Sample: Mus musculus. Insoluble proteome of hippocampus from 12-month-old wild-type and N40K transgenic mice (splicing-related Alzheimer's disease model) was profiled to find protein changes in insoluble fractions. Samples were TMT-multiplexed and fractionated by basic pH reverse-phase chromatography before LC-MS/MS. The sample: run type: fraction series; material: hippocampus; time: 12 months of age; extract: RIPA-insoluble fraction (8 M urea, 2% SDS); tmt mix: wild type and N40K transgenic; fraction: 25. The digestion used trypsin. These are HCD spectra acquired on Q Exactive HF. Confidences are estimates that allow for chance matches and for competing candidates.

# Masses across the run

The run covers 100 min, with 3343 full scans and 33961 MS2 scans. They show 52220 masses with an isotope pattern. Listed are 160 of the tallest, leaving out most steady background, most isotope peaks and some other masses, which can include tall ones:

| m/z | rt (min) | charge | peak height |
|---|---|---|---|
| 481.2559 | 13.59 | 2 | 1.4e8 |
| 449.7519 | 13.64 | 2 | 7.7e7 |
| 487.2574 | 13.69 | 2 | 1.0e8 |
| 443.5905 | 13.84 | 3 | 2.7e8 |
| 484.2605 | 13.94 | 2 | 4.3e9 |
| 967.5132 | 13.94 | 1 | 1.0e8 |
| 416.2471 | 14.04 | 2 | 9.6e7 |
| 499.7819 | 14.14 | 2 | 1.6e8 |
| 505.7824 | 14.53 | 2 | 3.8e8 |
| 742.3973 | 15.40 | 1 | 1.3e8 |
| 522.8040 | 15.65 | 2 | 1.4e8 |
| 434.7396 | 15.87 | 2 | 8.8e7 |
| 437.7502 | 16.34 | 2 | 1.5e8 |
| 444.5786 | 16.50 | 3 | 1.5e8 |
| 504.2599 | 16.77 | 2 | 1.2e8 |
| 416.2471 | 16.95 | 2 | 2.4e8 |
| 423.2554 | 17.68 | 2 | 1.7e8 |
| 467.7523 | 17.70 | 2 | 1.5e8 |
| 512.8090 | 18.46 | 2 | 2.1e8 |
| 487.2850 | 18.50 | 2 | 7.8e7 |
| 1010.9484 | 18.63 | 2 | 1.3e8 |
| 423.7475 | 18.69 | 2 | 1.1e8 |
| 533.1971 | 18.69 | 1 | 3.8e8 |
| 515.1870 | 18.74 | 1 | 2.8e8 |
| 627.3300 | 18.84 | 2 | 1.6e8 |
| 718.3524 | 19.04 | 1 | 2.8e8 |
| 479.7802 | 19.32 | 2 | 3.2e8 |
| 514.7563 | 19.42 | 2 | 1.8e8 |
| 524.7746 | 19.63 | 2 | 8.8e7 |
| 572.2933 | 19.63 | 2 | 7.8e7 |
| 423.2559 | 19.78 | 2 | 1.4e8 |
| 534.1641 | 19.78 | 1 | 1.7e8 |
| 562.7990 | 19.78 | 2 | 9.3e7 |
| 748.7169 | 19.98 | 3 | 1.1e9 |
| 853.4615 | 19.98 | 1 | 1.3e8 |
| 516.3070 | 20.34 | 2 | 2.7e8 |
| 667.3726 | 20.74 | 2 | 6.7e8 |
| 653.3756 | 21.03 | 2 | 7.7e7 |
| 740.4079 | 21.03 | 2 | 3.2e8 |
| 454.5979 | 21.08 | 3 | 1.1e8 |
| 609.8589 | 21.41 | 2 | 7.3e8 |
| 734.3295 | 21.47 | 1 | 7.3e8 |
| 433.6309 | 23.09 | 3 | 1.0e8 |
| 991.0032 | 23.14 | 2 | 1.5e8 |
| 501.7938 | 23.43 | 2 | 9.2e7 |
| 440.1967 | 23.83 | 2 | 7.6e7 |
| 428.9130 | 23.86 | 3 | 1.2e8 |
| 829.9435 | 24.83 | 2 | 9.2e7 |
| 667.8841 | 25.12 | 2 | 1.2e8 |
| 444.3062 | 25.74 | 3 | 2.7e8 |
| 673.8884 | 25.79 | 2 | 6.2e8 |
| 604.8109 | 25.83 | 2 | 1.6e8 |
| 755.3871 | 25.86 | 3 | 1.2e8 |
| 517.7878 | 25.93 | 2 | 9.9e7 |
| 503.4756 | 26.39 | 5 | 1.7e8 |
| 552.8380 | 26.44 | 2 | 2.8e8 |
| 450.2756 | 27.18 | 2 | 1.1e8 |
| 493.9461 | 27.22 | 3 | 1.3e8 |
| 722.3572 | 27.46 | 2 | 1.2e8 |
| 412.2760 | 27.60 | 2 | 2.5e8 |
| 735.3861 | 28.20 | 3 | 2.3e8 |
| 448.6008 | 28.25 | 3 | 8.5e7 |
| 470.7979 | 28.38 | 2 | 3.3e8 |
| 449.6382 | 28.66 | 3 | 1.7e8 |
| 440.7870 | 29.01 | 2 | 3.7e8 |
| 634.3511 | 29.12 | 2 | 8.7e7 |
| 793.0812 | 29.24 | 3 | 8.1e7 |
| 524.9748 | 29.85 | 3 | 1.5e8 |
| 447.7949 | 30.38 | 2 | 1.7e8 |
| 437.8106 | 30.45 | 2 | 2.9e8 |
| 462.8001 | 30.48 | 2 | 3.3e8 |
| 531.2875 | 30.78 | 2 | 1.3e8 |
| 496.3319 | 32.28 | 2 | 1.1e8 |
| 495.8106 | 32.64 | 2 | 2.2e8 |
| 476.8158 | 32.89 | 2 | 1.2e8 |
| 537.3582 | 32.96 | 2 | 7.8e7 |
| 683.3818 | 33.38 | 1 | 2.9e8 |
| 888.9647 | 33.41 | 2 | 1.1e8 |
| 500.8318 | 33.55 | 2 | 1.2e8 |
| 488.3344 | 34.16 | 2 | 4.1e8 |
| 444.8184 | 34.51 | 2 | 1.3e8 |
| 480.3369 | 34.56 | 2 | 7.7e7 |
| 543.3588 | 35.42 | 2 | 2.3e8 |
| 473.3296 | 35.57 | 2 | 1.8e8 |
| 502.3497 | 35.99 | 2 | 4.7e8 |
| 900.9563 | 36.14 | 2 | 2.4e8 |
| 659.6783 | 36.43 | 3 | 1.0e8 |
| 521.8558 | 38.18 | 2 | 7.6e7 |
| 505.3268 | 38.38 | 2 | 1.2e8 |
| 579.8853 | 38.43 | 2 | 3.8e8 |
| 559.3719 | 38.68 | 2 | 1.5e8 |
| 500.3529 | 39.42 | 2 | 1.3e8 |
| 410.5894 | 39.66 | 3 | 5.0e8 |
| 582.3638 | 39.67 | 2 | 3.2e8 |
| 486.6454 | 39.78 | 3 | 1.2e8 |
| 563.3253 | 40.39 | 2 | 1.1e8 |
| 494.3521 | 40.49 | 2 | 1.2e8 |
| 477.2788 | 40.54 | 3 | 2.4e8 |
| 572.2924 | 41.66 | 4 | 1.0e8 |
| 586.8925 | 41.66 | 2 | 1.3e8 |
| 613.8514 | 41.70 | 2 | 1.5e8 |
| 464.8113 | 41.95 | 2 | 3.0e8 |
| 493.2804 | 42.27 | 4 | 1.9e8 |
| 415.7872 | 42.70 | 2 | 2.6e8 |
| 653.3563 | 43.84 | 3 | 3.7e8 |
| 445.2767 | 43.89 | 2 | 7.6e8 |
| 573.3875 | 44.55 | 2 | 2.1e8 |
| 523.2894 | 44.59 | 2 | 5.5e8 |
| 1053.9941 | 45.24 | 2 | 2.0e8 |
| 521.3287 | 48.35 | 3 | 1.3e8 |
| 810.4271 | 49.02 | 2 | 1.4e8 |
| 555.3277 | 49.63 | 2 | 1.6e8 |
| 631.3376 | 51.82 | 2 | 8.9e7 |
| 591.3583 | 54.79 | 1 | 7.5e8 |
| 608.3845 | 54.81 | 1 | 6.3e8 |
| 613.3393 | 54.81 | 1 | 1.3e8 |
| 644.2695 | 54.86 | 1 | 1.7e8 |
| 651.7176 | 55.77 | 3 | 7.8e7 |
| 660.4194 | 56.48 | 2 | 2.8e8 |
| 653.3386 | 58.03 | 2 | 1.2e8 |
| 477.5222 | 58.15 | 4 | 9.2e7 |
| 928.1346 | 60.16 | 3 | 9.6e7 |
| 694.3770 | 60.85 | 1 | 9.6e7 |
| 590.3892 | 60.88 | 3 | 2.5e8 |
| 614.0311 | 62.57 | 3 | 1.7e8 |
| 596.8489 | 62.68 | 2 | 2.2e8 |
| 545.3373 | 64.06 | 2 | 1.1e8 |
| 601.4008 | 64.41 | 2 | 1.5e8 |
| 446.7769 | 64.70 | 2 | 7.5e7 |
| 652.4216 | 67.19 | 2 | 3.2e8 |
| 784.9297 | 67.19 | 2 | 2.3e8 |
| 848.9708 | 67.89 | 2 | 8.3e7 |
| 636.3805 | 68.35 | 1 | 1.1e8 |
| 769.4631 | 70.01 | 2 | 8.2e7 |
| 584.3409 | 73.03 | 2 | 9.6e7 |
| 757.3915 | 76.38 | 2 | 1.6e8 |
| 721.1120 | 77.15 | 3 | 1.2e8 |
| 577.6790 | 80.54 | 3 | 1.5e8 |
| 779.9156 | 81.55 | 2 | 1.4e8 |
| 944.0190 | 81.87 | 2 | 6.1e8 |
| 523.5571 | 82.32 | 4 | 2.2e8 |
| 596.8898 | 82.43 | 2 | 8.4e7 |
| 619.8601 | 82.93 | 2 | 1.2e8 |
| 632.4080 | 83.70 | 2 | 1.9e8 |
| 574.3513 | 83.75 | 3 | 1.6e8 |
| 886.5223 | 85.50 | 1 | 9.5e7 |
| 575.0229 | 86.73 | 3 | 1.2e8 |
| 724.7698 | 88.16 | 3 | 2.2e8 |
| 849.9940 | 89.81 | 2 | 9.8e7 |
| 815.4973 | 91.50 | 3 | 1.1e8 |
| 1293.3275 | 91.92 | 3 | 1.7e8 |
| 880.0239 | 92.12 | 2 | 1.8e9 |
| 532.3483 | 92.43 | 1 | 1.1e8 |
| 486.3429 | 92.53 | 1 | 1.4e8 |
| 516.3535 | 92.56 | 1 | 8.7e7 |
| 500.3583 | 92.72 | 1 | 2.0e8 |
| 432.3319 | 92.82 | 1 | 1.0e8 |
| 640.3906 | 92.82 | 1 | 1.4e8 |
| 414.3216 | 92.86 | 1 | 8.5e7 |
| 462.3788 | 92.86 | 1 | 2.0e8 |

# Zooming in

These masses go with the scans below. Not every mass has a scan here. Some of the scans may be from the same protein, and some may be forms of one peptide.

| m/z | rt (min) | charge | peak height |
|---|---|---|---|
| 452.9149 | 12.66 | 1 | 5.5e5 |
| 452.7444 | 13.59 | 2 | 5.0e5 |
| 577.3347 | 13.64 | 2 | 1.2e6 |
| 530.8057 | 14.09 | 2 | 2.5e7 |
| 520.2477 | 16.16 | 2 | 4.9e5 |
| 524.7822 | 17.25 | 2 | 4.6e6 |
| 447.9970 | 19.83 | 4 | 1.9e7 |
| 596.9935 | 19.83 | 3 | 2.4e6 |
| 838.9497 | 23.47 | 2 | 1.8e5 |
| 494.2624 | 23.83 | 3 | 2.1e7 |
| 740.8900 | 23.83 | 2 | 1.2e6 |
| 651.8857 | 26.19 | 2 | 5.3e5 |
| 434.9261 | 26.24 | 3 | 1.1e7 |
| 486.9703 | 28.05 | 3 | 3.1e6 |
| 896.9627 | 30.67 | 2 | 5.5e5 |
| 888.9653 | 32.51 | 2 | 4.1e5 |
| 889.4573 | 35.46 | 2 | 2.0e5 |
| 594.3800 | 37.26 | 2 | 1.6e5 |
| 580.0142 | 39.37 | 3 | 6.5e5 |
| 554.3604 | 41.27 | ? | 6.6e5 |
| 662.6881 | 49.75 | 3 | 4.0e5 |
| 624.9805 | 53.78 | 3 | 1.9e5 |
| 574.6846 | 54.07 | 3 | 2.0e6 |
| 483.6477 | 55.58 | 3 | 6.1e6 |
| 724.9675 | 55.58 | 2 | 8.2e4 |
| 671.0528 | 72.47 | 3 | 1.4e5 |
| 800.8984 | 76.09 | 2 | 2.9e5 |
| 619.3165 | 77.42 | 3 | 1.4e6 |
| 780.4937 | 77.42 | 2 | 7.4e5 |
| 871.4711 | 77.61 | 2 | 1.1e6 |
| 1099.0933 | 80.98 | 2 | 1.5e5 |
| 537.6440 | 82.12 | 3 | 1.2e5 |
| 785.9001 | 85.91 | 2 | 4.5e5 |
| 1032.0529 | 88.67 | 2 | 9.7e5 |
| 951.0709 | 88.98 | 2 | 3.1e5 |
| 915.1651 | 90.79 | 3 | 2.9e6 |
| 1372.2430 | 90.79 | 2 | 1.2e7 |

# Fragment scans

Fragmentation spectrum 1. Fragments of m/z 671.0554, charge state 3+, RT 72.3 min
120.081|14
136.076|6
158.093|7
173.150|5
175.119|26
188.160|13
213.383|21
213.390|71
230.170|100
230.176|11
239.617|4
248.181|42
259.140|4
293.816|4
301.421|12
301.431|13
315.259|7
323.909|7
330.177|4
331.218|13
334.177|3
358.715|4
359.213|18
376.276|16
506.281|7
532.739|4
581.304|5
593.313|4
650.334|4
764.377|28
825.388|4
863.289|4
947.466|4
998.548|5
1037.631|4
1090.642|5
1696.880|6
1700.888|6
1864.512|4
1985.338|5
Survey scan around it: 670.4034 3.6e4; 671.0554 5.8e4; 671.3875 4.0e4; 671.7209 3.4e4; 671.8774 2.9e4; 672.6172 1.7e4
Peak identities: 120.081 is F immonium, 158.093 is y1-NH3+, 175.119 is y1+, 230.170 is whole tag, 259.140 is y2-NH3+, 330.177 is y3-NH3+, 331.218 is a1+, 334.177 is int(VSF), 359.213 is b1+, 506.281 is b2+, 581.304 is y5+, 593.313 is b3+, 650.334 is b4+, 764.377 is b5+, 1037.631 is y7+
Peptide: [TMT6plex]-EFSGNPIK[TMT6plex]VSFATR (very likely, 90%)

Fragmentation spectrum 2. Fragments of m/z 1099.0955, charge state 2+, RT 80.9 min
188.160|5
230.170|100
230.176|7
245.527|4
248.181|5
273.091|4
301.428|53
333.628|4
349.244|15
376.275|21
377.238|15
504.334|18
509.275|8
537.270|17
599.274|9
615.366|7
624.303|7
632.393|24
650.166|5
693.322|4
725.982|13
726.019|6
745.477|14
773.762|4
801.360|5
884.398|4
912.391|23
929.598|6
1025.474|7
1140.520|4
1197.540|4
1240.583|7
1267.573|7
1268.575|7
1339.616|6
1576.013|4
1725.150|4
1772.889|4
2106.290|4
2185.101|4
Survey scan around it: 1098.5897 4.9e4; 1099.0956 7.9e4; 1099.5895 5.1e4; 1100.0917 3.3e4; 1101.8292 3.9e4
Peak identities: 230.170 is whole tag, 349.244 is a1+, 376.275 is y1+, 377.238 is b1+, 504.334 is y2+, 509.275 is a2+, 537.270 is b2+, 615.366 is y3-NH3+, 624.303 is b3+, 632.393 is y3+, 745.477 is y4+, 884.398 is a5+, 912.391 is b5+, 929.598 is y6+, 1025.474 is b6+
Peptide: [TMT6plex]-FC[Carbamidomethyl]SC[Carbamidomethyl]QLN[Deamidated]GAALIQQK[TMT6plex] (toss-up, 60%); else [TMT6plex]-FC[Carbamidomethyl]SC[Carbamidomethyl]QLNGAALIQQK[TMT6plex] with an M+1 precursor (long shot, 30%)

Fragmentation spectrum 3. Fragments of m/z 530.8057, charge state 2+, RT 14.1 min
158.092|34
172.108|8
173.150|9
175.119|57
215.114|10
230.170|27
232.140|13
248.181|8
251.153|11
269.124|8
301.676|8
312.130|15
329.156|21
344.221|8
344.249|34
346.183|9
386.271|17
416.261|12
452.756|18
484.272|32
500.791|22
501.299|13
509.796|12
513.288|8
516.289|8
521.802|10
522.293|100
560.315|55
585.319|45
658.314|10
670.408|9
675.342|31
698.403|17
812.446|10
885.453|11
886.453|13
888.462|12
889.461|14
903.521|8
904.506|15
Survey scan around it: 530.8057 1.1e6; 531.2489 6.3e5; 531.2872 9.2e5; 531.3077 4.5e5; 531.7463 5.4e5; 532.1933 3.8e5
Peak identities: 158.092 is y1-NH3+, 175.119 is y1+, 215.114 is y2-NH3+, 230.170 is whole tag, 232.140 is y2+, 329.156 is y3-NH3+, 346.183 is y3+, 386.271 is b1+, 484.272 is b2-NH3+, 501.299 is b2+, 521.802 is p-H2O++, 522.293 is p-NH3++, 560.315 is y5+, 585.319 is b3-NH3+, 658.314 is y6-NH3+, 675.342 is y6+, 698.403 is b4-NH3+, 812.446 is b5-NH3+
Peptide: [TMT6plex]-RDTINGR (near certain, 99%)

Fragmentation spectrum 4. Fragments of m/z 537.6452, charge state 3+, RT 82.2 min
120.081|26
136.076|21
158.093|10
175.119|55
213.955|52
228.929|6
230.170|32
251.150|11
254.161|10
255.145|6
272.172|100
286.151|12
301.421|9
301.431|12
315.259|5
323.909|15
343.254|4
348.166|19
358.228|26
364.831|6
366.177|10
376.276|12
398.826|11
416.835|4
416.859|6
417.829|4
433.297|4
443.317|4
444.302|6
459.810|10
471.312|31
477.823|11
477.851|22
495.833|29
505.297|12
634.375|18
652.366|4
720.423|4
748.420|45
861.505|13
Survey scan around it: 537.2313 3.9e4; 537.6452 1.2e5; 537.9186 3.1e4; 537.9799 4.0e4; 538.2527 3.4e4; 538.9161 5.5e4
Peak identities: 136.076 is Y immonium, 158.093 is y1-NH3+, 175.119 is y1+, 230.170 is whole tag, 251.150 is int(IH), 254.161 is y2-H2O+, 255.145 is y2-NH3+, 272.172 is y2+, 358.228 is b1+, 366.177 is int(HLD), 443.317 is a2+, 471.312 is b2+, 634.375 is b3+, 720.423 is a4+, 748.420 is b4+, 861.505 is b5+
Peptide: [TMT6plex]-QIYNLIHLDPR (near certain, 99%)

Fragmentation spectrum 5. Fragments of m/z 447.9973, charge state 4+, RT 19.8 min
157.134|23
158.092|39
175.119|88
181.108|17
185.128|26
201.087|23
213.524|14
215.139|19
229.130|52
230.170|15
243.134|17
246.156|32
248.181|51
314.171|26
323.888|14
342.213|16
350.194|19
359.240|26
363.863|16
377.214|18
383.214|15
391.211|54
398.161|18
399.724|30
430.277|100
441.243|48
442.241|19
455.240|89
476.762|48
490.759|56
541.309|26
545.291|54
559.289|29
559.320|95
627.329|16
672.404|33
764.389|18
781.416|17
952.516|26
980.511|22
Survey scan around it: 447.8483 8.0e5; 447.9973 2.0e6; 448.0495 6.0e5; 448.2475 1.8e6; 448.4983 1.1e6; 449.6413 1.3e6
Peak identities: 157.134 is int(AL-CO), 158.092 is y1-NH3+, 175.119 is y1+, 185.128 is int(AL), 201.087 is int(EA), 215.139 is int(LE-CO), 229.130 is y2-NH3+, 230.170 is whole tag, 243.134 is int(LE), 246.156 is y2+, 314.171 is b3-NH3++, 342.213 is y3-NH3+, 359.240 is y3+, 391.211 is b4++, 430.277 is y4+, 455.240 is b5++, 490.759 is b6++, 541.309 is y5-H2O+, 559.289 is b7++, 559.320 is y5+, 627.329 is b3-NH3+, 672.404 is y6+, 764.389 is b4-NH3+, 781.416 is b4+, 952.516 is a6+, 980.511 is b6+
Peptide: [TMT6plex]-EREHQAHLEALAR (near certain, 99%)

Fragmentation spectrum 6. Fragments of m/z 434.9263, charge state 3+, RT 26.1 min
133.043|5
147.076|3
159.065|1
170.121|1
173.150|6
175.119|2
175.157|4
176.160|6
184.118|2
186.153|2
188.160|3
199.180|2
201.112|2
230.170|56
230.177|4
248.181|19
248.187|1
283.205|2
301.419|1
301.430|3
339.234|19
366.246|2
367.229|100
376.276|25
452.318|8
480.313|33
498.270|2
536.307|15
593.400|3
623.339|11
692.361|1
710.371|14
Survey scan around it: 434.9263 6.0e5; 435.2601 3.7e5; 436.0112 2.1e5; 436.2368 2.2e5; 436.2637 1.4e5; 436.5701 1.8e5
Peak identities: 133.043 is C(cam) immonium, 184.118 is b1++, 230.170 is whole tag, 339.234 is a1+, 367.229 is b1+, 376.276 is y1+, 452.318 is a2+, 480.313 is b2+, 536.307 is y2+, 593.400 is b3+, 623.339 is y3+, 692.361 is y4-H2O+, 710.371 is y4+
Peptide: [TMT6plex]-HLISSC[Carbamidomethyl]K[TMT6plex] (near certain, 99%)

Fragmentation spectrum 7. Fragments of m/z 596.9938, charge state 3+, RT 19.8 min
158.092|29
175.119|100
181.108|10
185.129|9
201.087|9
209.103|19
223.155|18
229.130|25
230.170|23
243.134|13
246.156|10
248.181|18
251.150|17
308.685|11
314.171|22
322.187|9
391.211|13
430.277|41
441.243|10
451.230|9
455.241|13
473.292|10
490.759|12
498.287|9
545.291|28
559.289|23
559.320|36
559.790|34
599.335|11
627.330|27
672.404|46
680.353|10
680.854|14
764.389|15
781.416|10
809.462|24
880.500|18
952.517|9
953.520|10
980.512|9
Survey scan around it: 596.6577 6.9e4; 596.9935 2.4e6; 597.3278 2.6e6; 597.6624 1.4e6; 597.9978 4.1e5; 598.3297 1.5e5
Same neutral mass as scan 5, in a different charge state and at about the same time. Shared peaks include that scan's b6+, b6++, b7++, y1+, y2+, y4+, y5+ and y6+.
Peak identities: 158.092 is y1-NH3+, 175.119 is y1+, 181.108 is int(AH-CO), 185.129 is int(AL), 201.087 is int(EA), 209.103 is int(AH), 223.155 is int(HL-CO), 229.130 is y2-NH3+, 230.170 is whole tag, 243.134 is int(LE), 246.156 is y2+, 251.150 is int(HL), 314.171 is b3-NH3++, 322.187 is int(AHL), 391.211 is b4++, 430.277 is y4+, 451.230 is int(AHLE), 455.241 is b5++, 490.759 is b6++, 498.287 is b2-NH3+, 559.289 is b7++, 559.320 is y5+, 627.330 is b3-NH3+, 672.404 is y6+, 680.353 is b9++, 680.854 is b9++ iso1, 764.389 is b4-NH3+, 781.416 is b4+, 809.462 is y7+, 880.500 is y8+, 952.517 is a6+, 953.520 is a6+ iso1, 980.512 is b6+
Peptide: [TMT6plex]-EREHQAHLEALAR (near certain, 99%)

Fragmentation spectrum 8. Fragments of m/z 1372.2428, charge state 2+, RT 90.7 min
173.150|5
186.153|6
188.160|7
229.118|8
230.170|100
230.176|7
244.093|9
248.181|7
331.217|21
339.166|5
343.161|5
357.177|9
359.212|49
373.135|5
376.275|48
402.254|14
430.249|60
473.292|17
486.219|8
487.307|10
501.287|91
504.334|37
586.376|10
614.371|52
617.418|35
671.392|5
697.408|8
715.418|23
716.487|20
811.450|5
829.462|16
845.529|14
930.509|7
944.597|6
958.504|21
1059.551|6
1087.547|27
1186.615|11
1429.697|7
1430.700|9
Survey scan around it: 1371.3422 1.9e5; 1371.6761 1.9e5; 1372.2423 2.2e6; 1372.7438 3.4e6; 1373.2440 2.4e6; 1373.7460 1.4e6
Peak identities: 229.118 is int(EV), 230.170 is whole tag, 244.093 is int(NE), 331.217 is a1+, 339.166 is int(EQV-H2O), 343.161 is int(VGAD), 357.177 is int(EQV), 359.212 is b1+, 373.135 is int(NEE), 376.275 is y1+, 402.254 is a2+, 430.249 is b2+, 473.292 is a3+, 486.219 is int(DLEQ), 487.307 is y2-NH3+, 501.287 is b3+, 504.334 is y2+, 586.376 is a4+, 614.371 is b4+, 617.418 is y3+, 697.408 is b5-H2O+, 715.418 is b5+, 716.487 is y4+, 811.450 is b6-H2O+, 829.462 is b6+, 845.529 is y5+, 930.509 is a7+, 944.597 is y6+, 958.504 is b7+, 1059.551 is a8+, 1087.547 is b8+, 1186.615 is b9+, 1429.697 is b12+, 1430.700 is b12+ iso1
Peptide: [TMT6plex]-EAALTNEEVGADLEQVEVLQK[TMT6plex] (near certain, 99%)

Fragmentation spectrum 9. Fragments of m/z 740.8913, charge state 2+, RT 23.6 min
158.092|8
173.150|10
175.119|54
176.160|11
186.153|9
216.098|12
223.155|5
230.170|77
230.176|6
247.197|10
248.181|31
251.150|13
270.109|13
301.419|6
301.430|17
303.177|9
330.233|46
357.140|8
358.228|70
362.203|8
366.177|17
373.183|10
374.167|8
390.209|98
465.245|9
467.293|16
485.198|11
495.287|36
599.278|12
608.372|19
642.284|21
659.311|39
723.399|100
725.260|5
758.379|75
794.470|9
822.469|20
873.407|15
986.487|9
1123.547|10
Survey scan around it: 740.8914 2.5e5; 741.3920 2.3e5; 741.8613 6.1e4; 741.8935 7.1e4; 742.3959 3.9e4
Peak identities: 158.092 is y1-NH3+, 175.119 is y1+, 216.098 is int(SQ), 223.155 is int(HL-CO), 230.170 is whole tag, 251.150 is int(HL), 270.109 is int(PGD), 303.177 is y2+, 330.233 is a1+, 357.140 is int(PGDS), 358.228 is b1+, 366.177 is int(HLD), 373.183 is y3-NH3+, 390.209 is y3+, 465.245 is int(HLDV), 467.293 is a2+, 485.198 is int(PGDSQ), 495.287 is b2+, 608.372 is b3+, 642.284 is y6-NH3+, 659.311 is y6+, 723.399 is b4+, 758.379 is y7+, 794.470 is a5+, 822.469 is b5+, 873.407 is y8+, 986.487 is y9+, 1123.547 is y10+
Peptide: [TMT6plex]-QHLDVPGDSQR (near certain, 99%)

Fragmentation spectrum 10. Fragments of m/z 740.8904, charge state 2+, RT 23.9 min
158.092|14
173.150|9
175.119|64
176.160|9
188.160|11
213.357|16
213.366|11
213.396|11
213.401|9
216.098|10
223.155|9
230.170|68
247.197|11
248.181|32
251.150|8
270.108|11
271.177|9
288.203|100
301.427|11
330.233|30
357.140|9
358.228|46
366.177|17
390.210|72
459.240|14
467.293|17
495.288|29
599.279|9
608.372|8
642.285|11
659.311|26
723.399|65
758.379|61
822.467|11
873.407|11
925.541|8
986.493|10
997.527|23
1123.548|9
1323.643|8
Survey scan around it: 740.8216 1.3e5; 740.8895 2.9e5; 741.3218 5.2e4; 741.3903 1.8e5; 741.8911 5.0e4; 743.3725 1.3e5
The same precursor as scan 9 and at about the same time. The peaks in common include scan 9's b5+, y1+, y3+, y6+, y7+, y8+, y9+ and y10+.
Peak identities: 158.092 is y1-NH3+, 175.119 is y1+, 216.098 is int(SQ), 223.155 is int(HL-CO), 230.170 is whole tag, 251.150 is int(HL), 270.108 is int(PGD), 330.233 is a1+, 357.140 is int(PGDS), 358.228 is b1+, 366.177 is int(HLD), 390.210 is y3+, 467.293 is a2+, 495.288 is b2+, 608.372 is b3+, 642.285 is y6-NH3+, 659.311 is y6+, 723.399 is b4+, 758.379 is y7+, 822.467 is b5+, 873.407 is y8+, 986.493 is y9+, 1123.548 is y10+
Peptide: [TMT6plex]-QHLDVPGDSQR (near certain, 99%)

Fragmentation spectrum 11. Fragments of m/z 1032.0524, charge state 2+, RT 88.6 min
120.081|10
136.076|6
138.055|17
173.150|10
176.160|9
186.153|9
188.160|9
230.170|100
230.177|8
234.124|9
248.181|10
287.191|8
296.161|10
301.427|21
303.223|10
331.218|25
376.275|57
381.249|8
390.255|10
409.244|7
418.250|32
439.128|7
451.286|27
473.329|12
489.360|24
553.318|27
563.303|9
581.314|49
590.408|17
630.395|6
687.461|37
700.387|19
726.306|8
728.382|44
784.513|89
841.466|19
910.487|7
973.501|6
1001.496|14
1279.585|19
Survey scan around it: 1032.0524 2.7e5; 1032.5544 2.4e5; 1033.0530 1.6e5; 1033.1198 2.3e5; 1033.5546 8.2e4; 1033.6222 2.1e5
Peak identities: 120.081 is F immonium, 136.076 is Y immonium, 230.170 is whole tag, 296.161 is int(PPT), 303.223 is a1+, 331.218 is b1+, 376.275 is y1+, 390.255 is a2+, 409.244 is int(PPTI), 418.250 is b2+, 439.128 is int(C[Carbamidomethyl]YD), 489.360 is y2+, 553.318 is a3+, 563.303 is b3-H2O+, 581.314 is b3+, 590.408 is y3+, 687.461 is y4+, 700.387 is a4+, 728.382 is b4+, 784.513 is y5+, 841.466 is b5+, 973.501 is a6+, 1001.496 is b6+, 1279.585 is b8+
Peptide: [TMT6plex]-TSYFLC[Carbamidomethyl]YDPPTIK[TMT6plex] (near certain, 99%)

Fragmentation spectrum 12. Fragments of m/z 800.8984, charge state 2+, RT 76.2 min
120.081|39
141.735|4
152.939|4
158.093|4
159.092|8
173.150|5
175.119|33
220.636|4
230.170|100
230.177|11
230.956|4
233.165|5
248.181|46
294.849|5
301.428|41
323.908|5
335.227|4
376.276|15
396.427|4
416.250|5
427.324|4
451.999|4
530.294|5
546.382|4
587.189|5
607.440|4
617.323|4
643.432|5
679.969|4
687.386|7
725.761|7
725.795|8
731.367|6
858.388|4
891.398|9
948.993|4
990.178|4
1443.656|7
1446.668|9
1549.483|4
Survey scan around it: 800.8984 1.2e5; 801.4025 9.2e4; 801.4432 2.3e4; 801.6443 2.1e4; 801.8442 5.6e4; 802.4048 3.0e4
Peak identities: 120.081 is F immonium, 158.093 is y1-NH3+, 159.092 is W immonium, 175.119 is y1+, 230.170 is whole tag, 416.250 is b1+, 530.294 is b2+, 617.323 is b3+, 731.367 is b4+, 891.398 is b5+
Peptide: [TMT6plex]-WNSNC[Carbamidomethyl]QFFIR (near certain, 99%)

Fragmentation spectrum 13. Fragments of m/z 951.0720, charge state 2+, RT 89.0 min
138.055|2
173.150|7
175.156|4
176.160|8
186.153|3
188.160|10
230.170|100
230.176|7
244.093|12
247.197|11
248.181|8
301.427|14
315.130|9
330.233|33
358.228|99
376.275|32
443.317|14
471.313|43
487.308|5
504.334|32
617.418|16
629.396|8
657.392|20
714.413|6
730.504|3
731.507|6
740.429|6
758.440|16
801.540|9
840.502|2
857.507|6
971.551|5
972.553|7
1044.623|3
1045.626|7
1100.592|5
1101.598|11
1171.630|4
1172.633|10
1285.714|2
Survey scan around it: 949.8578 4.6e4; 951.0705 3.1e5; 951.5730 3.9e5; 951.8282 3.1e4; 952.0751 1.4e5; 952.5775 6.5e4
Peak identities: 230.170 is whole tag, 244.093 is int(NE), 315.130 is int(NEA), 330.233 is a1+, 358.228 is b1+, 376.275 is y1+, 443.317 is a2+, 471.313 is b2+, 487.308 is y2-NH3+, 504.334 is y2+, 617.418 is y3+, 629.396 is a3+, 657.392 is b3+, 730.504 is y4+, 740.429 is b4-H2O+, 758.440 is b4+, 801.540 is y5+, 857.507 is b5+, 971.551 is b6+, 1044.623 is y7+, 1100.592 is b7+, 1171.630 is b8+
Peptide: [TMT6plex]-QIWTVNEALIQK[TMT6plex] (near certain, 99%)

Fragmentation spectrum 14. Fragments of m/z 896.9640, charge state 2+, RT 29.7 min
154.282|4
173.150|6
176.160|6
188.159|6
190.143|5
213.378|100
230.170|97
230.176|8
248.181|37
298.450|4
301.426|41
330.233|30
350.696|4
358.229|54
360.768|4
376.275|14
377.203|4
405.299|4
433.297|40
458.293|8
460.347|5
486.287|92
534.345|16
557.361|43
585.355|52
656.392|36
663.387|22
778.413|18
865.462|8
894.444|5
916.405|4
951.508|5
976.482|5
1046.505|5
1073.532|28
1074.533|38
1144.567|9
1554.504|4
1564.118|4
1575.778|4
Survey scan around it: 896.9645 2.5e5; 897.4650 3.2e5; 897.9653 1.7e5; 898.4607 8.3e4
Peak identities: 230.170 is whole tag, 330.233 is a1+, 358.229 is b1+, 376.275 is y1+, 433.297 is y2+, 458.293 is a2+, 486.287 is b2+, 534.345 is y3+, 557.361 is a3+, 585.355 is b3+, 656.392 is b4+, 663.387 is y4+, 778.413 is y5+, 951.508 is b7-CH4SO+, 976.482 is y7-CH4SO+, 1073.532 is y8-CH4SO+, 1144.567 is y9-CH4SO+
Peptide: [TMT6plex]-QQVAPM[Oxidation]DDETGK[TMT6plex] (near certain, 99%)

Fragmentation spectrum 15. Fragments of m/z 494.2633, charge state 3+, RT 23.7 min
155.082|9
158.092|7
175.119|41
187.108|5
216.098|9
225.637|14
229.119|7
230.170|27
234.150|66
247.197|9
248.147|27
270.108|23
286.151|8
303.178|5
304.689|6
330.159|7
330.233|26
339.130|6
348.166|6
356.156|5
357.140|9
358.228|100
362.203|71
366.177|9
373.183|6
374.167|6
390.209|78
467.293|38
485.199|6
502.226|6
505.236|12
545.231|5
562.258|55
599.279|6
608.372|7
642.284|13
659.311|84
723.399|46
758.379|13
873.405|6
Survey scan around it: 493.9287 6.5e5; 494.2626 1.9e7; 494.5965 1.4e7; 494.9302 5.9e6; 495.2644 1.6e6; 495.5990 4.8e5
The same neutral mass as scan 9, at another charge and at about the same time. Shared peaks include scan 9's b3+, b4+, y1+, y2+, y3+, y6+, y7+ and y8+.
Peak identities: 155.082 is int(PG), 158.092 is y1-NH3+, 175.119 is y1+, 216.098 is int(SQ), 229.119 is int(LD), 230.170 is whole tag, 248.147 is b2++, 270.108 is int(PGD), 286.151 is y2-NH3+, 303.178 is y2+, 304.689 is b3++, 330.159 is y6++, 330.233 is a1+, 357.140 is int(PGDS), 358.228 is b1+, 362.203 is b4++, 366.177 is int(HLD), 373.183 is y3-NH3+, 390.209 is y3+, 467.293 is a2+, 485.199 is int(PGDSQ), 505.236 is y4+, 545.231 is y5-NH3+, 562.258 is y5+, 608.372 is b3+, 642.284 is y6-NH3+, 659.311 is y6+, 723.399 is b4+, 758.379 is y7+, 873.405 is y8+
Peptide: [TMT6plex]-QHLDVPGDSQR (near certain, 99%)

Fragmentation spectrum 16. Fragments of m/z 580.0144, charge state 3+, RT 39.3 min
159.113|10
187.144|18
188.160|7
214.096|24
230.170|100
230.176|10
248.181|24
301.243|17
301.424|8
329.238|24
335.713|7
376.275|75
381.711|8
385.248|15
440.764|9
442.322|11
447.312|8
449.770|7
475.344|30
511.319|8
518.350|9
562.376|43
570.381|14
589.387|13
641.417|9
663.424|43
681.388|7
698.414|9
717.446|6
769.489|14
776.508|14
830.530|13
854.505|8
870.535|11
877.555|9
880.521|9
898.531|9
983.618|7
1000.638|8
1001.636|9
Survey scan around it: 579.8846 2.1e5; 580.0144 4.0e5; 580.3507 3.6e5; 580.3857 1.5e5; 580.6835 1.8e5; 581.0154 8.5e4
Peak identities: 230.170 is whole tag, 376.275 is y1+, 381.711 is b5++, 475.344 is y2+, 511.319 is b3-NH3+, 562.376 is y3+, 663.424 is y4+, 698.414 is b5-CH4SO+, 776.508 is y5+, 877.555 is y6+, 898.531 is b7-CH4SO+
Peptide: [TMT6plex]-RAAM[Oxidation]SVTLTSVK[TMT6plex] (near certain, 99%)
Probably mixed in: [TMT6plex]-VLQAAAK[TMT6plex] [z=2] - 442.322 is b2+, 447.312 is y2+, 518.350 is y3+, 570.381 is b3+, 589.387 is y4+, 641.417 is b4+, 717.446 is y5+, 830.530 is y6+

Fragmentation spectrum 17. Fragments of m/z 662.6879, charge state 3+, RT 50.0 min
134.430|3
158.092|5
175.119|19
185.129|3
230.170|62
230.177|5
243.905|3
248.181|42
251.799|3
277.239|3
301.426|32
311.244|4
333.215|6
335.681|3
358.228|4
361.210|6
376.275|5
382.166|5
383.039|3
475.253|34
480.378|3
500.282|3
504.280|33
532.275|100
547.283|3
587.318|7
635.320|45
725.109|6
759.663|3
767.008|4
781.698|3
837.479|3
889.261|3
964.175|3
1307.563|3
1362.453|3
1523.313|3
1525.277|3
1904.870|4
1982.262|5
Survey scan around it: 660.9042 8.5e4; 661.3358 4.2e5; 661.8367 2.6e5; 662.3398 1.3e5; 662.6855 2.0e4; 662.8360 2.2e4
Peak identities: no assignments
Peptide: not identified

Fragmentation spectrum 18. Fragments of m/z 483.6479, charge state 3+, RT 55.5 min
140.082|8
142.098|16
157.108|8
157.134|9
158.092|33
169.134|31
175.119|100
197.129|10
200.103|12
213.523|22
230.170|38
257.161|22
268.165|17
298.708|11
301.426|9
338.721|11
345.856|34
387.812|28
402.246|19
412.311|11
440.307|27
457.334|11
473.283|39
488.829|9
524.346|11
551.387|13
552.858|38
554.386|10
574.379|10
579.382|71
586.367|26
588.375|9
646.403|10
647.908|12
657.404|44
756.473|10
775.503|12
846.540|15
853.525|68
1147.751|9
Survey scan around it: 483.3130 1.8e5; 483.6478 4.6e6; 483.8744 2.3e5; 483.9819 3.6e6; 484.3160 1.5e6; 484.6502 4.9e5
Peak identities: 157.108 is y1-H2O+, 158.092 is y1-NH3+, 169.134 is int(PV-CO), 175.119 is y1+, 197.129 is int(PV), 200.103 is int(AGA), 230.170 is whole tag, 257.161 is y2-NH3+, 268.165 is int(PVA), 298.708 is b3++, 338.721 is b4-NH3++, 402.246 is y4+, 412.311 is a2+, 440.307 is b2+, 473.283 is y5+, 488.829 is b7++, 524.346 is b8++, 552.858 is b9++, 579.382 is b3-NH3+, 586.367 is y6+, 588.375 is b10++, 657.404 is y7+, 756.473 is y8+, 775.503 is b5-NH3+, 846.540 is b6-NH3+, 853.525 is y9+
Peptide: [TMT6plex]-PLRPVALAGAVR (near certain, 99%)

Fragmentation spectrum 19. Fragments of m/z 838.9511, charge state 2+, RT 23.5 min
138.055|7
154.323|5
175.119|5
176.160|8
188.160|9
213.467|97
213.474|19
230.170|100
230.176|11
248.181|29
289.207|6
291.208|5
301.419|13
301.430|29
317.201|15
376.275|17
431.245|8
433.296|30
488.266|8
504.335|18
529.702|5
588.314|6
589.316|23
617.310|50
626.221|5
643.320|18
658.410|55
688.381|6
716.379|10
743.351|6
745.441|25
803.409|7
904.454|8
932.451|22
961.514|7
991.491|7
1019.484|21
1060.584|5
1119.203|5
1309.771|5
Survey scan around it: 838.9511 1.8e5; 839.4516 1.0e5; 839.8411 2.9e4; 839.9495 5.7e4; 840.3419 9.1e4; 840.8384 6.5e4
Peak identities: 230.170 is whole tag, 289.207 is a1+, 317.201 is b1+, 376.275 is y1+, 431.245 is b2+, 433.296 is y2+, 488.266 is b3+, 504.335 is y3+, 589.316 is a4+, 617.310 is b4+, 658.410 is y5+, 688.381 is a5+, 716.379 is b5+, 745.441 is y6+, 803.409 is b6+, 904.454 is a7+, 932.451 is b7+, 961.514 is y8+, 991.491 is a8+, 1019.484 is b8+, 1060.584 is y9+
Peptide: [TMT6plex]-SNGEVSESPGAGK[TMT6plex] (near certain, 99%)

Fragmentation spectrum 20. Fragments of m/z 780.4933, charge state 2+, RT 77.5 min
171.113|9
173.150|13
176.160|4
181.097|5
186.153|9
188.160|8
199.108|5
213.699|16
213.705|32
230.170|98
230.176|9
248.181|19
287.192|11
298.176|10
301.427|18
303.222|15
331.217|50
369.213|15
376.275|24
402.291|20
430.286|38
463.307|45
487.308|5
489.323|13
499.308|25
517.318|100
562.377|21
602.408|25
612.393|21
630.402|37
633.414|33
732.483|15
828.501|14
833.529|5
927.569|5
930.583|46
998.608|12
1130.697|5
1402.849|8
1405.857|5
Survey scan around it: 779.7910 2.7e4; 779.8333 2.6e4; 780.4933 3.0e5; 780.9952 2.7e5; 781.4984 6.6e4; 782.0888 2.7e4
Peak identities: 171.113 is int(VA), 181.097 is int(PT-H2O), 199.108 is int(PT), 230.170 is whole tag, 298.176 is int(SLP), 303.222 is a1+, 331.217 is b1+, 369.213 is int(PTVA), 376.275 is y1+, 402.291 is a2+, 430.286 is b2+, 463.307 is y2+, 489.323 is a3+, 499.308 is b3-H2O+, 517.318 is b3+, 562.377 is y3+, 602.408 is a4+, 612.393 is b4-H2O+, 630.402 is b4+, 633.414 is y4+, 732.483 is y5+, 828.501 is b6+, 833.529 is y6+, 927.569 is b7+, 930.583 is y7+, 998.608 is b8+, 1130.697 is y9+
Peptide: [TMT6plex]-TVSLPTVAVSK[TMT6plex] (near certain, 99%)

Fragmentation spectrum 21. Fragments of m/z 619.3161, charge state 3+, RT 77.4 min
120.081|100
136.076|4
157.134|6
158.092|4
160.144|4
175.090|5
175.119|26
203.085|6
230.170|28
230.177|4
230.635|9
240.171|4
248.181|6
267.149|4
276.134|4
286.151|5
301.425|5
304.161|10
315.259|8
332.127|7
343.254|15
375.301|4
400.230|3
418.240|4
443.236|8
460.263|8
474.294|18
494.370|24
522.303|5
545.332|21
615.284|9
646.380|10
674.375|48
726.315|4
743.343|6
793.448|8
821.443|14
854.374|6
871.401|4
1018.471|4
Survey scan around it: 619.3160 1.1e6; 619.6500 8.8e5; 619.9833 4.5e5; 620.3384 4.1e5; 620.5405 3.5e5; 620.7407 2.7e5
Peak identities: 120.081 is F immonium, 158.092 is y1-NH3+, 175.090 is int(MA-CO), 175.119 is y1+, 203.085 is int(MA), 230.170 is whole tag, 230.635 is y3++, 276.134 is int(FQ), 286.151 is y2-H2O+, 304.161 is y2+, 315.259 is a1+, 332.127 is int(MAE), 343.254 is b1+, 443.236 is y3-NH3+, 460.263 is y3+, 474.294 is b2+, 545.332 is b3+, 615.284 is y5-NH3+, 646.380 is a4+, 674.375 is b4+, 743.343 is y6-NH3+, 793.448 is a5+, 821.443 is b5+, 871.401 is y7-NH3+, 1018.471 is y8-NH3+
Peptide: [TMT6plex]-IMAEFFQQGDRER (near certain, 99%)

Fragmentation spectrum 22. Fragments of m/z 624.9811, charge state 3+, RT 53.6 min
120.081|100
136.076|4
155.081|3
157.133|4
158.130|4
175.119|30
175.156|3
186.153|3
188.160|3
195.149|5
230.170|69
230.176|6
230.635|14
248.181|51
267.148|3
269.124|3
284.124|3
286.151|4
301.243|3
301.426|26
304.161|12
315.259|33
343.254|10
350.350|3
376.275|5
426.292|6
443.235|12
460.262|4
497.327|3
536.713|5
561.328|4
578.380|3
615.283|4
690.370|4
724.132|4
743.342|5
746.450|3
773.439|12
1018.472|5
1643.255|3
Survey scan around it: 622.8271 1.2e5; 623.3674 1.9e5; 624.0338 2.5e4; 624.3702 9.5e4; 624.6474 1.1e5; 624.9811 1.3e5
Peak identities: 120.081 is F immonium, 175.119 is y1+, 230.170 is whole tag, 230.635 is y3++, 286.151 is y2-H2O+, 304.161 is y2+, 315.259 is a1+, 343.254 is b1+, 426.292 is b2-CH4SO+, 443.235 is y3-NH3+, 460.262 is y3+, 497.327 is b3-CH4SO+, 561.328 is b3+, 615.283 is y5-NH3+, 690.370 is b4+, 743.342 is y6-NH3+, 773.439 is b5-CH4SO+, 1018.472 is y8-NH3+
Peptide: [TMT6plex]-IM[Oxidation]AEFFQQGDRER with an M+1 precursor (near certain, 99%)

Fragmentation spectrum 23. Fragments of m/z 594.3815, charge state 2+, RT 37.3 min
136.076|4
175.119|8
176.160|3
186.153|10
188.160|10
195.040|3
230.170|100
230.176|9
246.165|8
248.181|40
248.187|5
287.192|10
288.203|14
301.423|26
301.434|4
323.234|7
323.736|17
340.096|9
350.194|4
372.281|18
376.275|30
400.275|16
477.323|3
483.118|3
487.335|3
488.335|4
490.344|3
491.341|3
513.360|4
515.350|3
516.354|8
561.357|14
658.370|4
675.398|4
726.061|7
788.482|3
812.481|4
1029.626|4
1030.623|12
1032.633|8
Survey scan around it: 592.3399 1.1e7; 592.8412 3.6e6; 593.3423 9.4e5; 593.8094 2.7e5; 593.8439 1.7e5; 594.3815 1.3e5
Peak identities: 230.170 is whole tag, 287.192 is b1+, 372.281 is a2+, 376.275 is y1+, 400.275 is b2+, 513.360 is b3+, 561.357 is y3+, 658.370 is y4-NH3+, 675.398 is y4+, 788.482 is y5+, 812.481 is b6+
Peptide: [TMT6plex]-GILNGQK[TMT6plex] (likely, 80%)

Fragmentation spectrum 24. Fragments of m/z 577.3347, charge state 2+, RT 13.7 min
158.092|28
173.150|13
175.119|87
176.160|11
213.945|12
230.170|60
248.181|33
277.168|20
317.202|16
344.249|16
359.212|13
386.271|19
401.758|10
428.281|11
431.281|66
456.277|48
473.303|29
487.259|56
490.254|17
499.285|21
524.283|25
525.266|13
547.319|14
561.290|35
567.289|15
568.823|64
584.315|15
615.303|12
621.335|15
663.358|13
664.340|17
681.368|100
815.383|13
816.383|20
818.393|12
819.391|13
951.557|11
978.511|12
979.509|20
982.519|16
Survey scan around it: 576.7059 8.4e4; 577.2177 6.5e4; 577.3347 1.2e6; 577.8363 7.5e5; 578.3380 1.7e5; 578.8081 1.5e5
Peak identities: 158.092 is y1-NH3+, 175.119 is y1+, 230.170 is whole tag, 317.202 is b1+, 456.277 is b2-NH3+, 473.303 is b2+, 487.259 is y5+, 567.289 is y6-NH3+, 568.823 is p-NH3++, 584.315 is y6+, 663.358 is y7-H2O+, 664.340 is y7-NH3+, 681.368 is y7+
Peptide: [TMT6plex]-SRPPPAGSR (near certain, 99%)

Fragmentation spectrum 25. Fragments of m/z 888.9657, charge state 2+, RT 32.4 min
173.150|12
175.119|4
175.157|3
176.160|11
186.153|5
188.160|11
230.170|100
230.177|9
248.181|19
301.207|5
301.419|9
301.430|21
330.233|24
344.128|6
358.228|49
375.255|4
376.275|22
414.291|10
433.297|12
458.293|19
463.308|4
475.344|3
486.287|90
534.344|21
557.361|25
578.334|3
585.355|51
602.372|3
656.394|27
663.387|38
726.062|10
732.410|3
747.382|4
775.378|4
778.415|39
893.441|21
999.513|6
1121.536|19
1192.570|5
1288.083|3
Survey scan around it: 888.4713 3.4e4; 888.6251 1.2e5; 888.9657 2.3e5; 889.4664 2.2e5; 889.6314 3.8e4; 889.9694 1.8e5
Relative to scan 14, the neutral mass is about 16.00 Da lighter. Shared peaks include scan 14's b2+, b3+, b4+, y1+, y2+, y3+, y4+ and y5+.
Peak identities: 230.170 is whole tag, 330.233 is a1+, 344.128 is int(PMD), 358.228 is b1+, 376.275 is y1+, 433.297 is y2+, 458.293 is a2+, 486.287 is b2+, 534.344 is y3+, 557.361 is a3+, 585.355 is b3+, 656.394 is b4+, 663.387 is y4+, 778.415 is y5+, 893.441 is y6+, 999.513 is b7+, 1121.536 is y8+, 1192.570 is y9+
Peptide: [TMT6plex]-QQVAPMDDETGK[TMT6plex] (near certain, 99%)

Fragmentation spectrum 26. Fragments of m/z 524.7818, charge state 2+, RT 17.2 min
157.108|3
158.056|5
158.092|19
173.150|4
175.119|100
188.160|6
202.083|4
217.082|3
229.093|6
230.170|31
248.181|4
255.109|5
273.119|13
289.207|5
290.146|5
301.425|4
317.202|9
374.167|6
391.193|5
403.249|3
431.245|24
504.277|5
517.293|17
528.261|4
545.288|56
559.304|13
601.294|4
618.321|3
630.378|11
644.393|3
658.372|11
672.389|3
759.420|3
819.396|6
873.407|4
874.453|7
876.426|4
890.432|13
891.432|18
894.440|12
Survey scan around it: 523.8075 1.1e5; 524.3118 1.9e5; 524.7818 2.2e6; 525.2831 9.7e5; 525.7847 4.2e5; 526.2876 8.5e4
Peak identities: 157.108 is y1-H2O+, 158.092 is y1-NH3+, 175.119 is y1+, 217.082 is int(TD), 229.093 is int(NN), 230.170 is whole tag, 273.119 is y2-NH3+, 289.207 is a1+, 290.146 is y2+, 317.202 is b1+, 374.167 is y3-NH3+, 391.193 is y3+, 403.249 is a2+, 431.245 is b2+, 504.277 is y4+, 517.293 is a3+, 528.261 is b3-NH3+, 545.288 is b3+, 601.294 is y5-NH3+, 618.321 is y5+, 630.378 is a4+, 658.372 is b4+, 759.420 is b5+, 874.453 is b6+
Peptide: [TMT6plex]-SNNLTDR (near certain, 99%)

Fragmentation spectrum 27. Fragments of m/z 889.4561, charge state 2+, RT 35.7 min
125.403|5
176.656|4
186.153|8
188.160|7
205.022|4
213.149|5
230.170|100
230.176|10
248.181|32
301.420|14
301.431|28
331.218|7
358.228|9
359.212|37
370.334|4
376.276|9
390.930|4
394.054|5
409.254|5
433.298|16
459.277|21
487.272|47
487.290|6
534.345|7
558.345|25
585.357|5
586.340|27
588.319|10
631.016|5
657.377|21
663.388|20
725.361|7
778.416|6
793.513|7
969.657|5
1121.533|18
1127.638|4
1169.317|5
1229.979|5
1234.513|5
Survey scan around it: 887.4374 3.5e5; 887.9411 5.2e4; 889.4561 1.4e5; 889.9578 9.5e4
Compared with scan 25, this peptide measures about 0.98 Da heavier. The peaks in common include scan 25's y1+, y2+, y3+, y4+, y5+ and y8+. Moved by the same mass: scan 25's b1+ to 359.212, b2+ to 487.272, b3+ to 586.340, b4+ to 657.377.
Peak identities: 230.170 is whole tag, 331.218 is a1+, 359.212 is b1+, 376.276 is y1+, 433.298 is y2+, 459.277 is a2+, 487.272 is b2+, 534.345 is y3+, 558.345 is a3+, 586.340 is b3+, 657.377 is b4+, 663.388 is y4+, 778.416 is y5+, 1121.533 is y8+
Peptide: [TMT6plex]-Q[Deamidated]QVAPMDDETGK[TMT6plex] (likely, 80%); else [TMT6plex]-QQ[Deamidated]VAPMDDETGK[TMT6plex] (long shot, 20%)

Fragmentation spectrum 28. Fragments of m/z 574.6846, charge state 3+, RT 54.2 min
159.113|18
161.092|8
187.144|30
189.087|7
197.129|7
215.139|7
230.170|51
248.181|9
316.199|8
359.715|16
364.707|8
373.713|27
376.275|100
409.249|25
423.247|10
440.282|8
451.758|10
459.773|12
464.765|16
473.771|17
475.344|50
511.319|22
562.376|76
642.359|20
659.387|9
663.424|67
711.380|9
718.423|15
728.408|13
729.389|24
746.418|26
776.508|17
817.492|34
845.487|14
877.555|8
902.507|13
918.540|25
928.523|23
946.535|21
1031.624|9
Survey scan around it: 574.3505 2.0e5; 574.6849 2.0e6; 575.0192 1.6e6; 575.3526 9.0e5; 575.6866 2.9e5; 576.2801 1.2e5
Against scan 16, this peptide measures about 15.99 Da lighter. Shared peaks include scan 16's y1+, y2+, y3+, y4+, y5+ and y6+. Shifted by that mass, divided by the ion's charge: scan 16's b5++ to 373.713.
Peak identities: 161.092 is int(TS-CO), 187.144 is int(TL-CO), 189.087 is int(TS), 197.129 is int(TL-H2O), 215.139 is int(TL), 230.170 is whole tag, 364.707 is b5-H2O++, 373.713 is b5++, 376.275 is y1+, 423.247 is b6++, 440.282 is b2-NH3+, 464.765 is b7-H2O++, 473.771 is b7++, 475.344 is y2+, 511.319 is b3-NH3+, 562.376 is y3+, 642.359 is b4-NH3+, 659.387 is b4+, 663.424 is y4+, 718.423 is a5+, 728.408 is b5-H2O+, 729.389 is b5-NH3+, 746.418 is b5+, 776.508 is y5+, 817.492 is a6+, 845.487 is b6+, 877.555 is y6+, 918.540 is a7+, 928.523 is b7-H2O+, 946.535 is b7+
Peptide: [TMT6plex]-RAAMSVTLTSVK[TMT6plex] (near certain, 99%)

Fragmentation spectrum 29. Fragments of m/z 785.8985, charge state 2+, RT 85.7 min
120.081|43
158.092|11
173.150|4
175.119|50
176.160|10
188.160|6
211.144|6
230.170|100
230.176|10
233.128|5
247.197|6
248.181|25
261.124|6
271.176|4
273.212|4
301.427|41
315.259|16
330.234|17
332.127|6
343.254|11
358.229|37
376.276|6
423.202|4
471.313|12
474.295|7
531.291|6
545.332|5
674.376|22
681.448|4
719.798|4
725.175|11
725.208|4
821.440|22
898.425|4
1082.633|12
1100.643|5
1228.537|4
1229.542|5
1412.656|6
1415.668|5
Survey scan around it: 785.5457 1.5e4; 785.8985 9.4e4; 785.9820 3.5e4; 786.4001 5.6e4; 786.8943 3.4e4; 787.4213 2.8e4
Against scan 21, the neutral mass is about 285.14 Da lighter. The peaks in common include scan 21's b1+, b2+, b3+, b4+, b5+ and y1+.
Peak identities: 120.081 is F immonium, 158.092 is y1-NH3+, 175.119 is y1+, 230.170 is whole tag, 315.259 is a1+, 332.127 is int(MAE), 343.254 is b1+, 423.202 is int(FFQ), 474.295 is b2+, 545.332 is b3+, 674.376 is b4+, 821.440 is b5+, 1228.537 is y10+, 1229.542 is y10+ iso1
Peptide: [TMT6plex]-IMAEFFQQGDR (near certain, 99%)

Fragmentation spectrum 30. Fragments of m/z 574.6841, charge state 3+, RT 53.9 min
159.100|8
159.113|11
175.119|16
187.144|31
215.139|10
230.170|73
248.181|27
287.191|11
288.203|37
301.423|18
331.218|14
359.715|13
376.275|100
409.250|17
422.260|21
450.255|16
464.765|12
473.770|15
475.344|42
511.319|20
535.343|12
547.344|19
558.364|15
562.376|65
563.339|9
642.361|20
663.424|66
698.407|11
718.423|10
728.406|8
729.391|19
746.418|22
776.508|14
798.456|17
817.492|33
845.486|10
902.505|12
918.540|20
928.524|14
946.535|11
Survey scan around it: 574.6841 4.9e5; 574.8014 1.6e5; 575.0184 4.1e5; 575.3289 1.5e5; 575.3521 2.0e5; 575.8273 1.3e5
Same precursor as scan 28 and at about the same time. Recurring here: scan 28's b6+, b7+, b7++, y1+, y2+, y3+, y4+ and y5+.
Peak identities: 187.144 is int(TL-CO), 215.139 is int(TL), 230.170 is whole tag, 376.275 is y1+, 464.765 is b7-H2O++, 473.770 is b7++, 475.344 is y2+, 511.319 is b3-NH3+, 562.376 is y3+, 642.361 is b4-NH3+, 663.424 is y4+, 718.423 is a5+, 728.406 is b5-H2O+, 729.391 is b5-NH3+, 746.418 is b5+, 776.508 is y5+, 817.492 is a6+, 845.486 is b6+, 918.540 is a7+, 928.524 is b7-H2O+, 946.535 is b7+
Peptide: [TMT6plex]-RAAMSVTLTSVK[TMT6plex] (near certain, 99%)

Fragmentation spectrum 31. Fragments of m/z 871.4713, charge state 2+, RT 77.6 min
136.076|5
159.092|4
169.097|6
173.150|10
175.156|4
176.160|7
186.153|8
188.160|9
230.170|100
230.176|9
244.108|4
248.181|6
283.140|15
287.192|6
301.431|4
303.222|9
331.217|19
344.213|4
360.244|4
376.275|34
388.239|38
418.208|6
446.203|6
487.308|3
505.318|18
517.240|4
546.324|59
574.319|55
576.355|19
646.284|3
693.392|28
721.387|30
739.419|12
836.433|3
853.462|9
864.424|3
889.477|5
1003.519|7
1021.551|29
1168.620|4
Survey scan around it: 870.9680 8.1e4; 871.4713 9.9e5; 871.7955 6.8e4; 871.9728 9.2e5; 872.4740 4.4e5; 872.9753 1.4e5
Peak identities: 136.076 is Y immonium, 159.092 is W immonium, 169.097 is int(PA), 230.170 is whole tag, 244.108 is int(GW), 283.140 is int(PAN), 303.222 is a1+, 331.217 is b1+, 360.244 is a2+, 376.275 is y1+, 388.239 is b2+, 446.203 is int(PANY), 487.308 is y2-H2O+, 505.318 is y2+, 517.240 is int(PANYA), 546.324 is a3+, 574.319 is b3+, 576.355 is y3+, 646.284 is int(PANYAE), 693.392 is a4+, 721.387 is b4+, 739.419 is y4+, 836.433 is y5-NH3+, 853.462 is y5+, 889.477 is b6+, 1003.519 is b7+, 1021.551 is y7+, 1168.620 is y8+
Peptide: [TMT6plex]-TGWFPANYAEK[TMT6plex] (near certain, 99%)

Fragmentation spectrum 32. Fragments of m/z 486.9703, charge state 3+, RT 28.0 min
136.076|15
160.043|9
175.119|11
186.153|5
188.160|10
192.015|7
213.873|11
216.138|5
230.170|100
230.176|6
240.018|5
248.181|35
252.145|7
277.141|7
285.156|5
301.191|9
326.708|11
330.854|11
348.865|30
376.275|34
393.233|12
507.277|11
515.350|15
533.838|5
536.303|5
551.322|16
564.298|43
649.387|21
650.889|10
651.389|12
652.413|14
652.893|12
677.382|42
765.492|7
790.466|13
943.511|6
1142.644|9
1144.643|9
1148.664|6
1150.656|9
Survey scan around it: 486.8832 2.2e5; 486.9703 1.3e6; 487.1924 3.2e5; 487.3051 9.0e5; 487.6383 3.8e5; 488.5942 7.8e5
Peak identities: 136.076 is Y immonium, 230.170 is whole tag, 285.156 is int(NGL), 326.708 is y3-NH3++, 376.275 is y1+, 393.233 is b1+, 507.277 is b2+, 515.350 is y2-NH3+, 533.838 is y7++, 536.303 is a3+, 564.298 is b3+, 649.387 is a4+, 652.413 is y3-NH3+, 677.382 is b4+, 765.492 is y4-NH3+, 790.466 is b5+
Peptide: [TMT6plex]-YNGLIHRK[TMT6plex] (near certain, 99%)

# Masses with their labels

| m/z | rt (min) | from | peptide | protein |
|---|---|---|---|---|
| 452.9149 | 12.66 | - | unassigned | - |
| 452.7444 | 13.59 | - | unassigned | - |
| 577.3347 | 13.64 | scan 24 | [TMT6plex]-SRPPPAGSR | Ccdc177 |
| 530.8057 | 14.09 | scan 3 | [TMT6plex]-RDTINGR | Sptan1 |
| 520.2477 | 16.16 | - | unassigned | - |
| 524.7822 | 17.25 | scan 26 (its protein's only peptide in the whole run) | [TMT6plex]-SNNLTDR | Carm1 (rests on one peptide) |
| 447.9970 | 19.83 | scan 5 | [TMT6plex]-EREHQAHLEALAR | Ccdc177 |
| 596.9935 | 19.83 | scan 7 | [TMT6plex]-EREHQAHLEALAR | Ccdc177 |
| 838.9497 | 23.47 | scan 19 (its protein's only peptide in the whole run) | [TMT6plex]-SNGEVSESPGAGK[TMT6plex] | Bptf (rests on one peptide) |
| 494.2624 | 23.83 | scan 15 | [TMT6plex]-QHLDVPGDSQR | Sorbs2 |
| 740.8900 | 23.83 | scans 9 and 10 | [TMT6plex]-QHLDVPGDSQR | Sorbs2 |
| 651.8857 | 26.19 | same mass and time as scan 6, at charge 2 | [TMT6plex]-HLISSC[Carbamidomethyl]K[TMT6plex] | Sorbs2 |
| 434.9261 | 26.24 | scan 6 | [TMT6plex]-HLISSC[Carbamidomethyl]K[TMT6plex] | Sorbs2 |
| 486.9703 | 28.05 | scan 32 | [TMT6plex]-YNGLIHRK[TMT6plex] | Rpl28 |
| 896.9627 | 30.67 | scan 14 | [TMT6plex]-QQVAPM[Oxidation]DDETGK[TMT6plex] | Sptan1 |
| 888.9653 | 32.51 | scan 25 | [TMT6plex]-QQVAPMDDETGK[TMT6plex] | Sptan1 |
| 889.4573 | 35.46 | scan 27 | [TMT6plex]-Q[Deamidated]QVAPMDDETGK[TMT6plex] (site uncertain) | Sptan1 |
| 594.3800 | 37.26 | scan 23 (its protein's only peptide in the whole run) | [TMT6plex]-GILNGQK[TMT6plex] (uncertain) | Baz1b, if the peptide is right (rests on one peptide) |
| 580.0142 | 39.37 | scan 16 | [TMT6plex]-RAAM[Oxidation]SVTLTSVK[TMT6plex] | Sorbs2 |
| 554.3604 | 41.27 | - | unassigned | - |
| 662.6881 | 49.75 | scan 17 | unassigned | - |
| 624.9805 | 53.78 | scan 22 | [TMT6plex]-IM[Oxidation]AEFFQQGDRER with an M+1 precursor | Pde4a (or a close relative) |
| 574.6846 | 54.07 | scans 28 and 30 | [TMT6plex]-RAAMSVTLTSVK[TMT6plex] | Sorbs2 |
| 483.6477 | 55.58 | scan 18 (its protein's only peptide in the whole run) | [TMT6plex]-PLRPVALAGAVR | Hapln4 (rests on one peptide) |
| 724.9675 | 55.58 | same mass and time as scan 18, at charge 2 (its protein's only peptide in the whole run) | [TMT6plex]-PLRPVALAGAVR | Hapln4 (rests on one peptide) |
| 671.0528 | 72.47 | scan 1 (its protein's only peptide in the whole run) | [TMT6plex]-EFSGNPIK[TMT6plex]VSFATR | Fus (rests on one peptide) |
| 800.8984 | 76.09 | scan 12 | [TMT6plex]-WNSNC[Carbamidomethyl]QFFIR | Itsn1 |
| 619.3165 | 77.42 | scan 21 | [TMT6plex]-IMAEFFQQGDRER | Pde4a (or a close relative) |
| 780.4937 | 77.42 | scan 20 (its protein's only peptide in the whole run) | [TMT6plex]-TVSLPTVAVSK[TMT6plex] | Zc3h11a (rests on one peptide) |
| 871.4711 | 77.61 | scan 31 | [TMT6plex]-TGWFPANYAEK[TMT6plex] | Itsn1 |
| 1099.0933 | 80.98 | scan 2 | [TMT6plex]-FC[Carbamidomethyl]SC[Carbamidomethyl]QLN[Deamidated]GAALIQQK[TMT6plex] (uncertain) | Itsn1 |
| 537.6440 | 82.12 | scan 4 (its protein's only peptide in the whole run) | [TMT6plex]-QIYNLIHLDPR | Fem1b (rests on one peptide) |
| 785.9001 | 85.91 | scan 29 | [TMT6plex]-IMAEFFQQGDR | Pde4a (or a close relative) |
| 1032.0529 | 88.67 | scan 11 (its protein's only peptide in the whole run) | [TMT6plex]-TSYFLC[Carbamidomethyl]YDPPTIK[TMT6plex] | Pgm2l1 (rests on one peptide) |
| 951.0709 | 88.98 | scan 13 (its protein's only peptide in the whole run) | [TMT6plex]-QIWTVNEALIQK[TMT6plex] | Herc4 (rests on one peptide) |
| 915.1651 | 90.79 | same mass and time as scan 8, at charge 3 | [TMT6plex]-EAALTNEEVGADLEQVEVLQK[TMT6plex] | Sptan1 |
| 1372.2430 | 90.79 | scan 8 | [TMT6plex]-EAALTNEEVGADLEQVEVLQK[TMT6plex] | Sptan1 |

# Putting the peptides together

- Scans 2, 12 and 31: 3 peptides of Intersectin-1 (Itsn1, Q9Z0R4). These scans cover residues 786-796, 1325-1339 and 1636-1645 of its 1714 residues.
- Scans 3, 8, 14, 25 and 27: 3 peptides of Spectrin alpha chain, non-erythrocytic 1 (Sptan1, P16546). These scans cover residues 958-969, 1111-1131 and 1739-1745 of its 2472 residues.
- Scans 5, 7 and 24: 2 peptides of Coiled-coil domain-containing protein 177 (Ccdc177, Q3UHB8). These scans cover residues 216-224 and 577-589 of its 706 residues.
- Scans 6, 9, 10, 15, 16, 28 and 30: 3 peptides of Sorbin and SH3 domain-containing protein 2 (Sorbs2, Q3UTJ2). These scans cover residues 12-23, 420-430 and 731-737 of its 1180 residues.
- Scans 21, 22 and 29: 2 peptides of 3',5'-cyclic-AMP phosphodiesterase 4A (Pde4a, O89084). These scans cover residues 595-607 of its 844 residues. Each could also come from a close relative.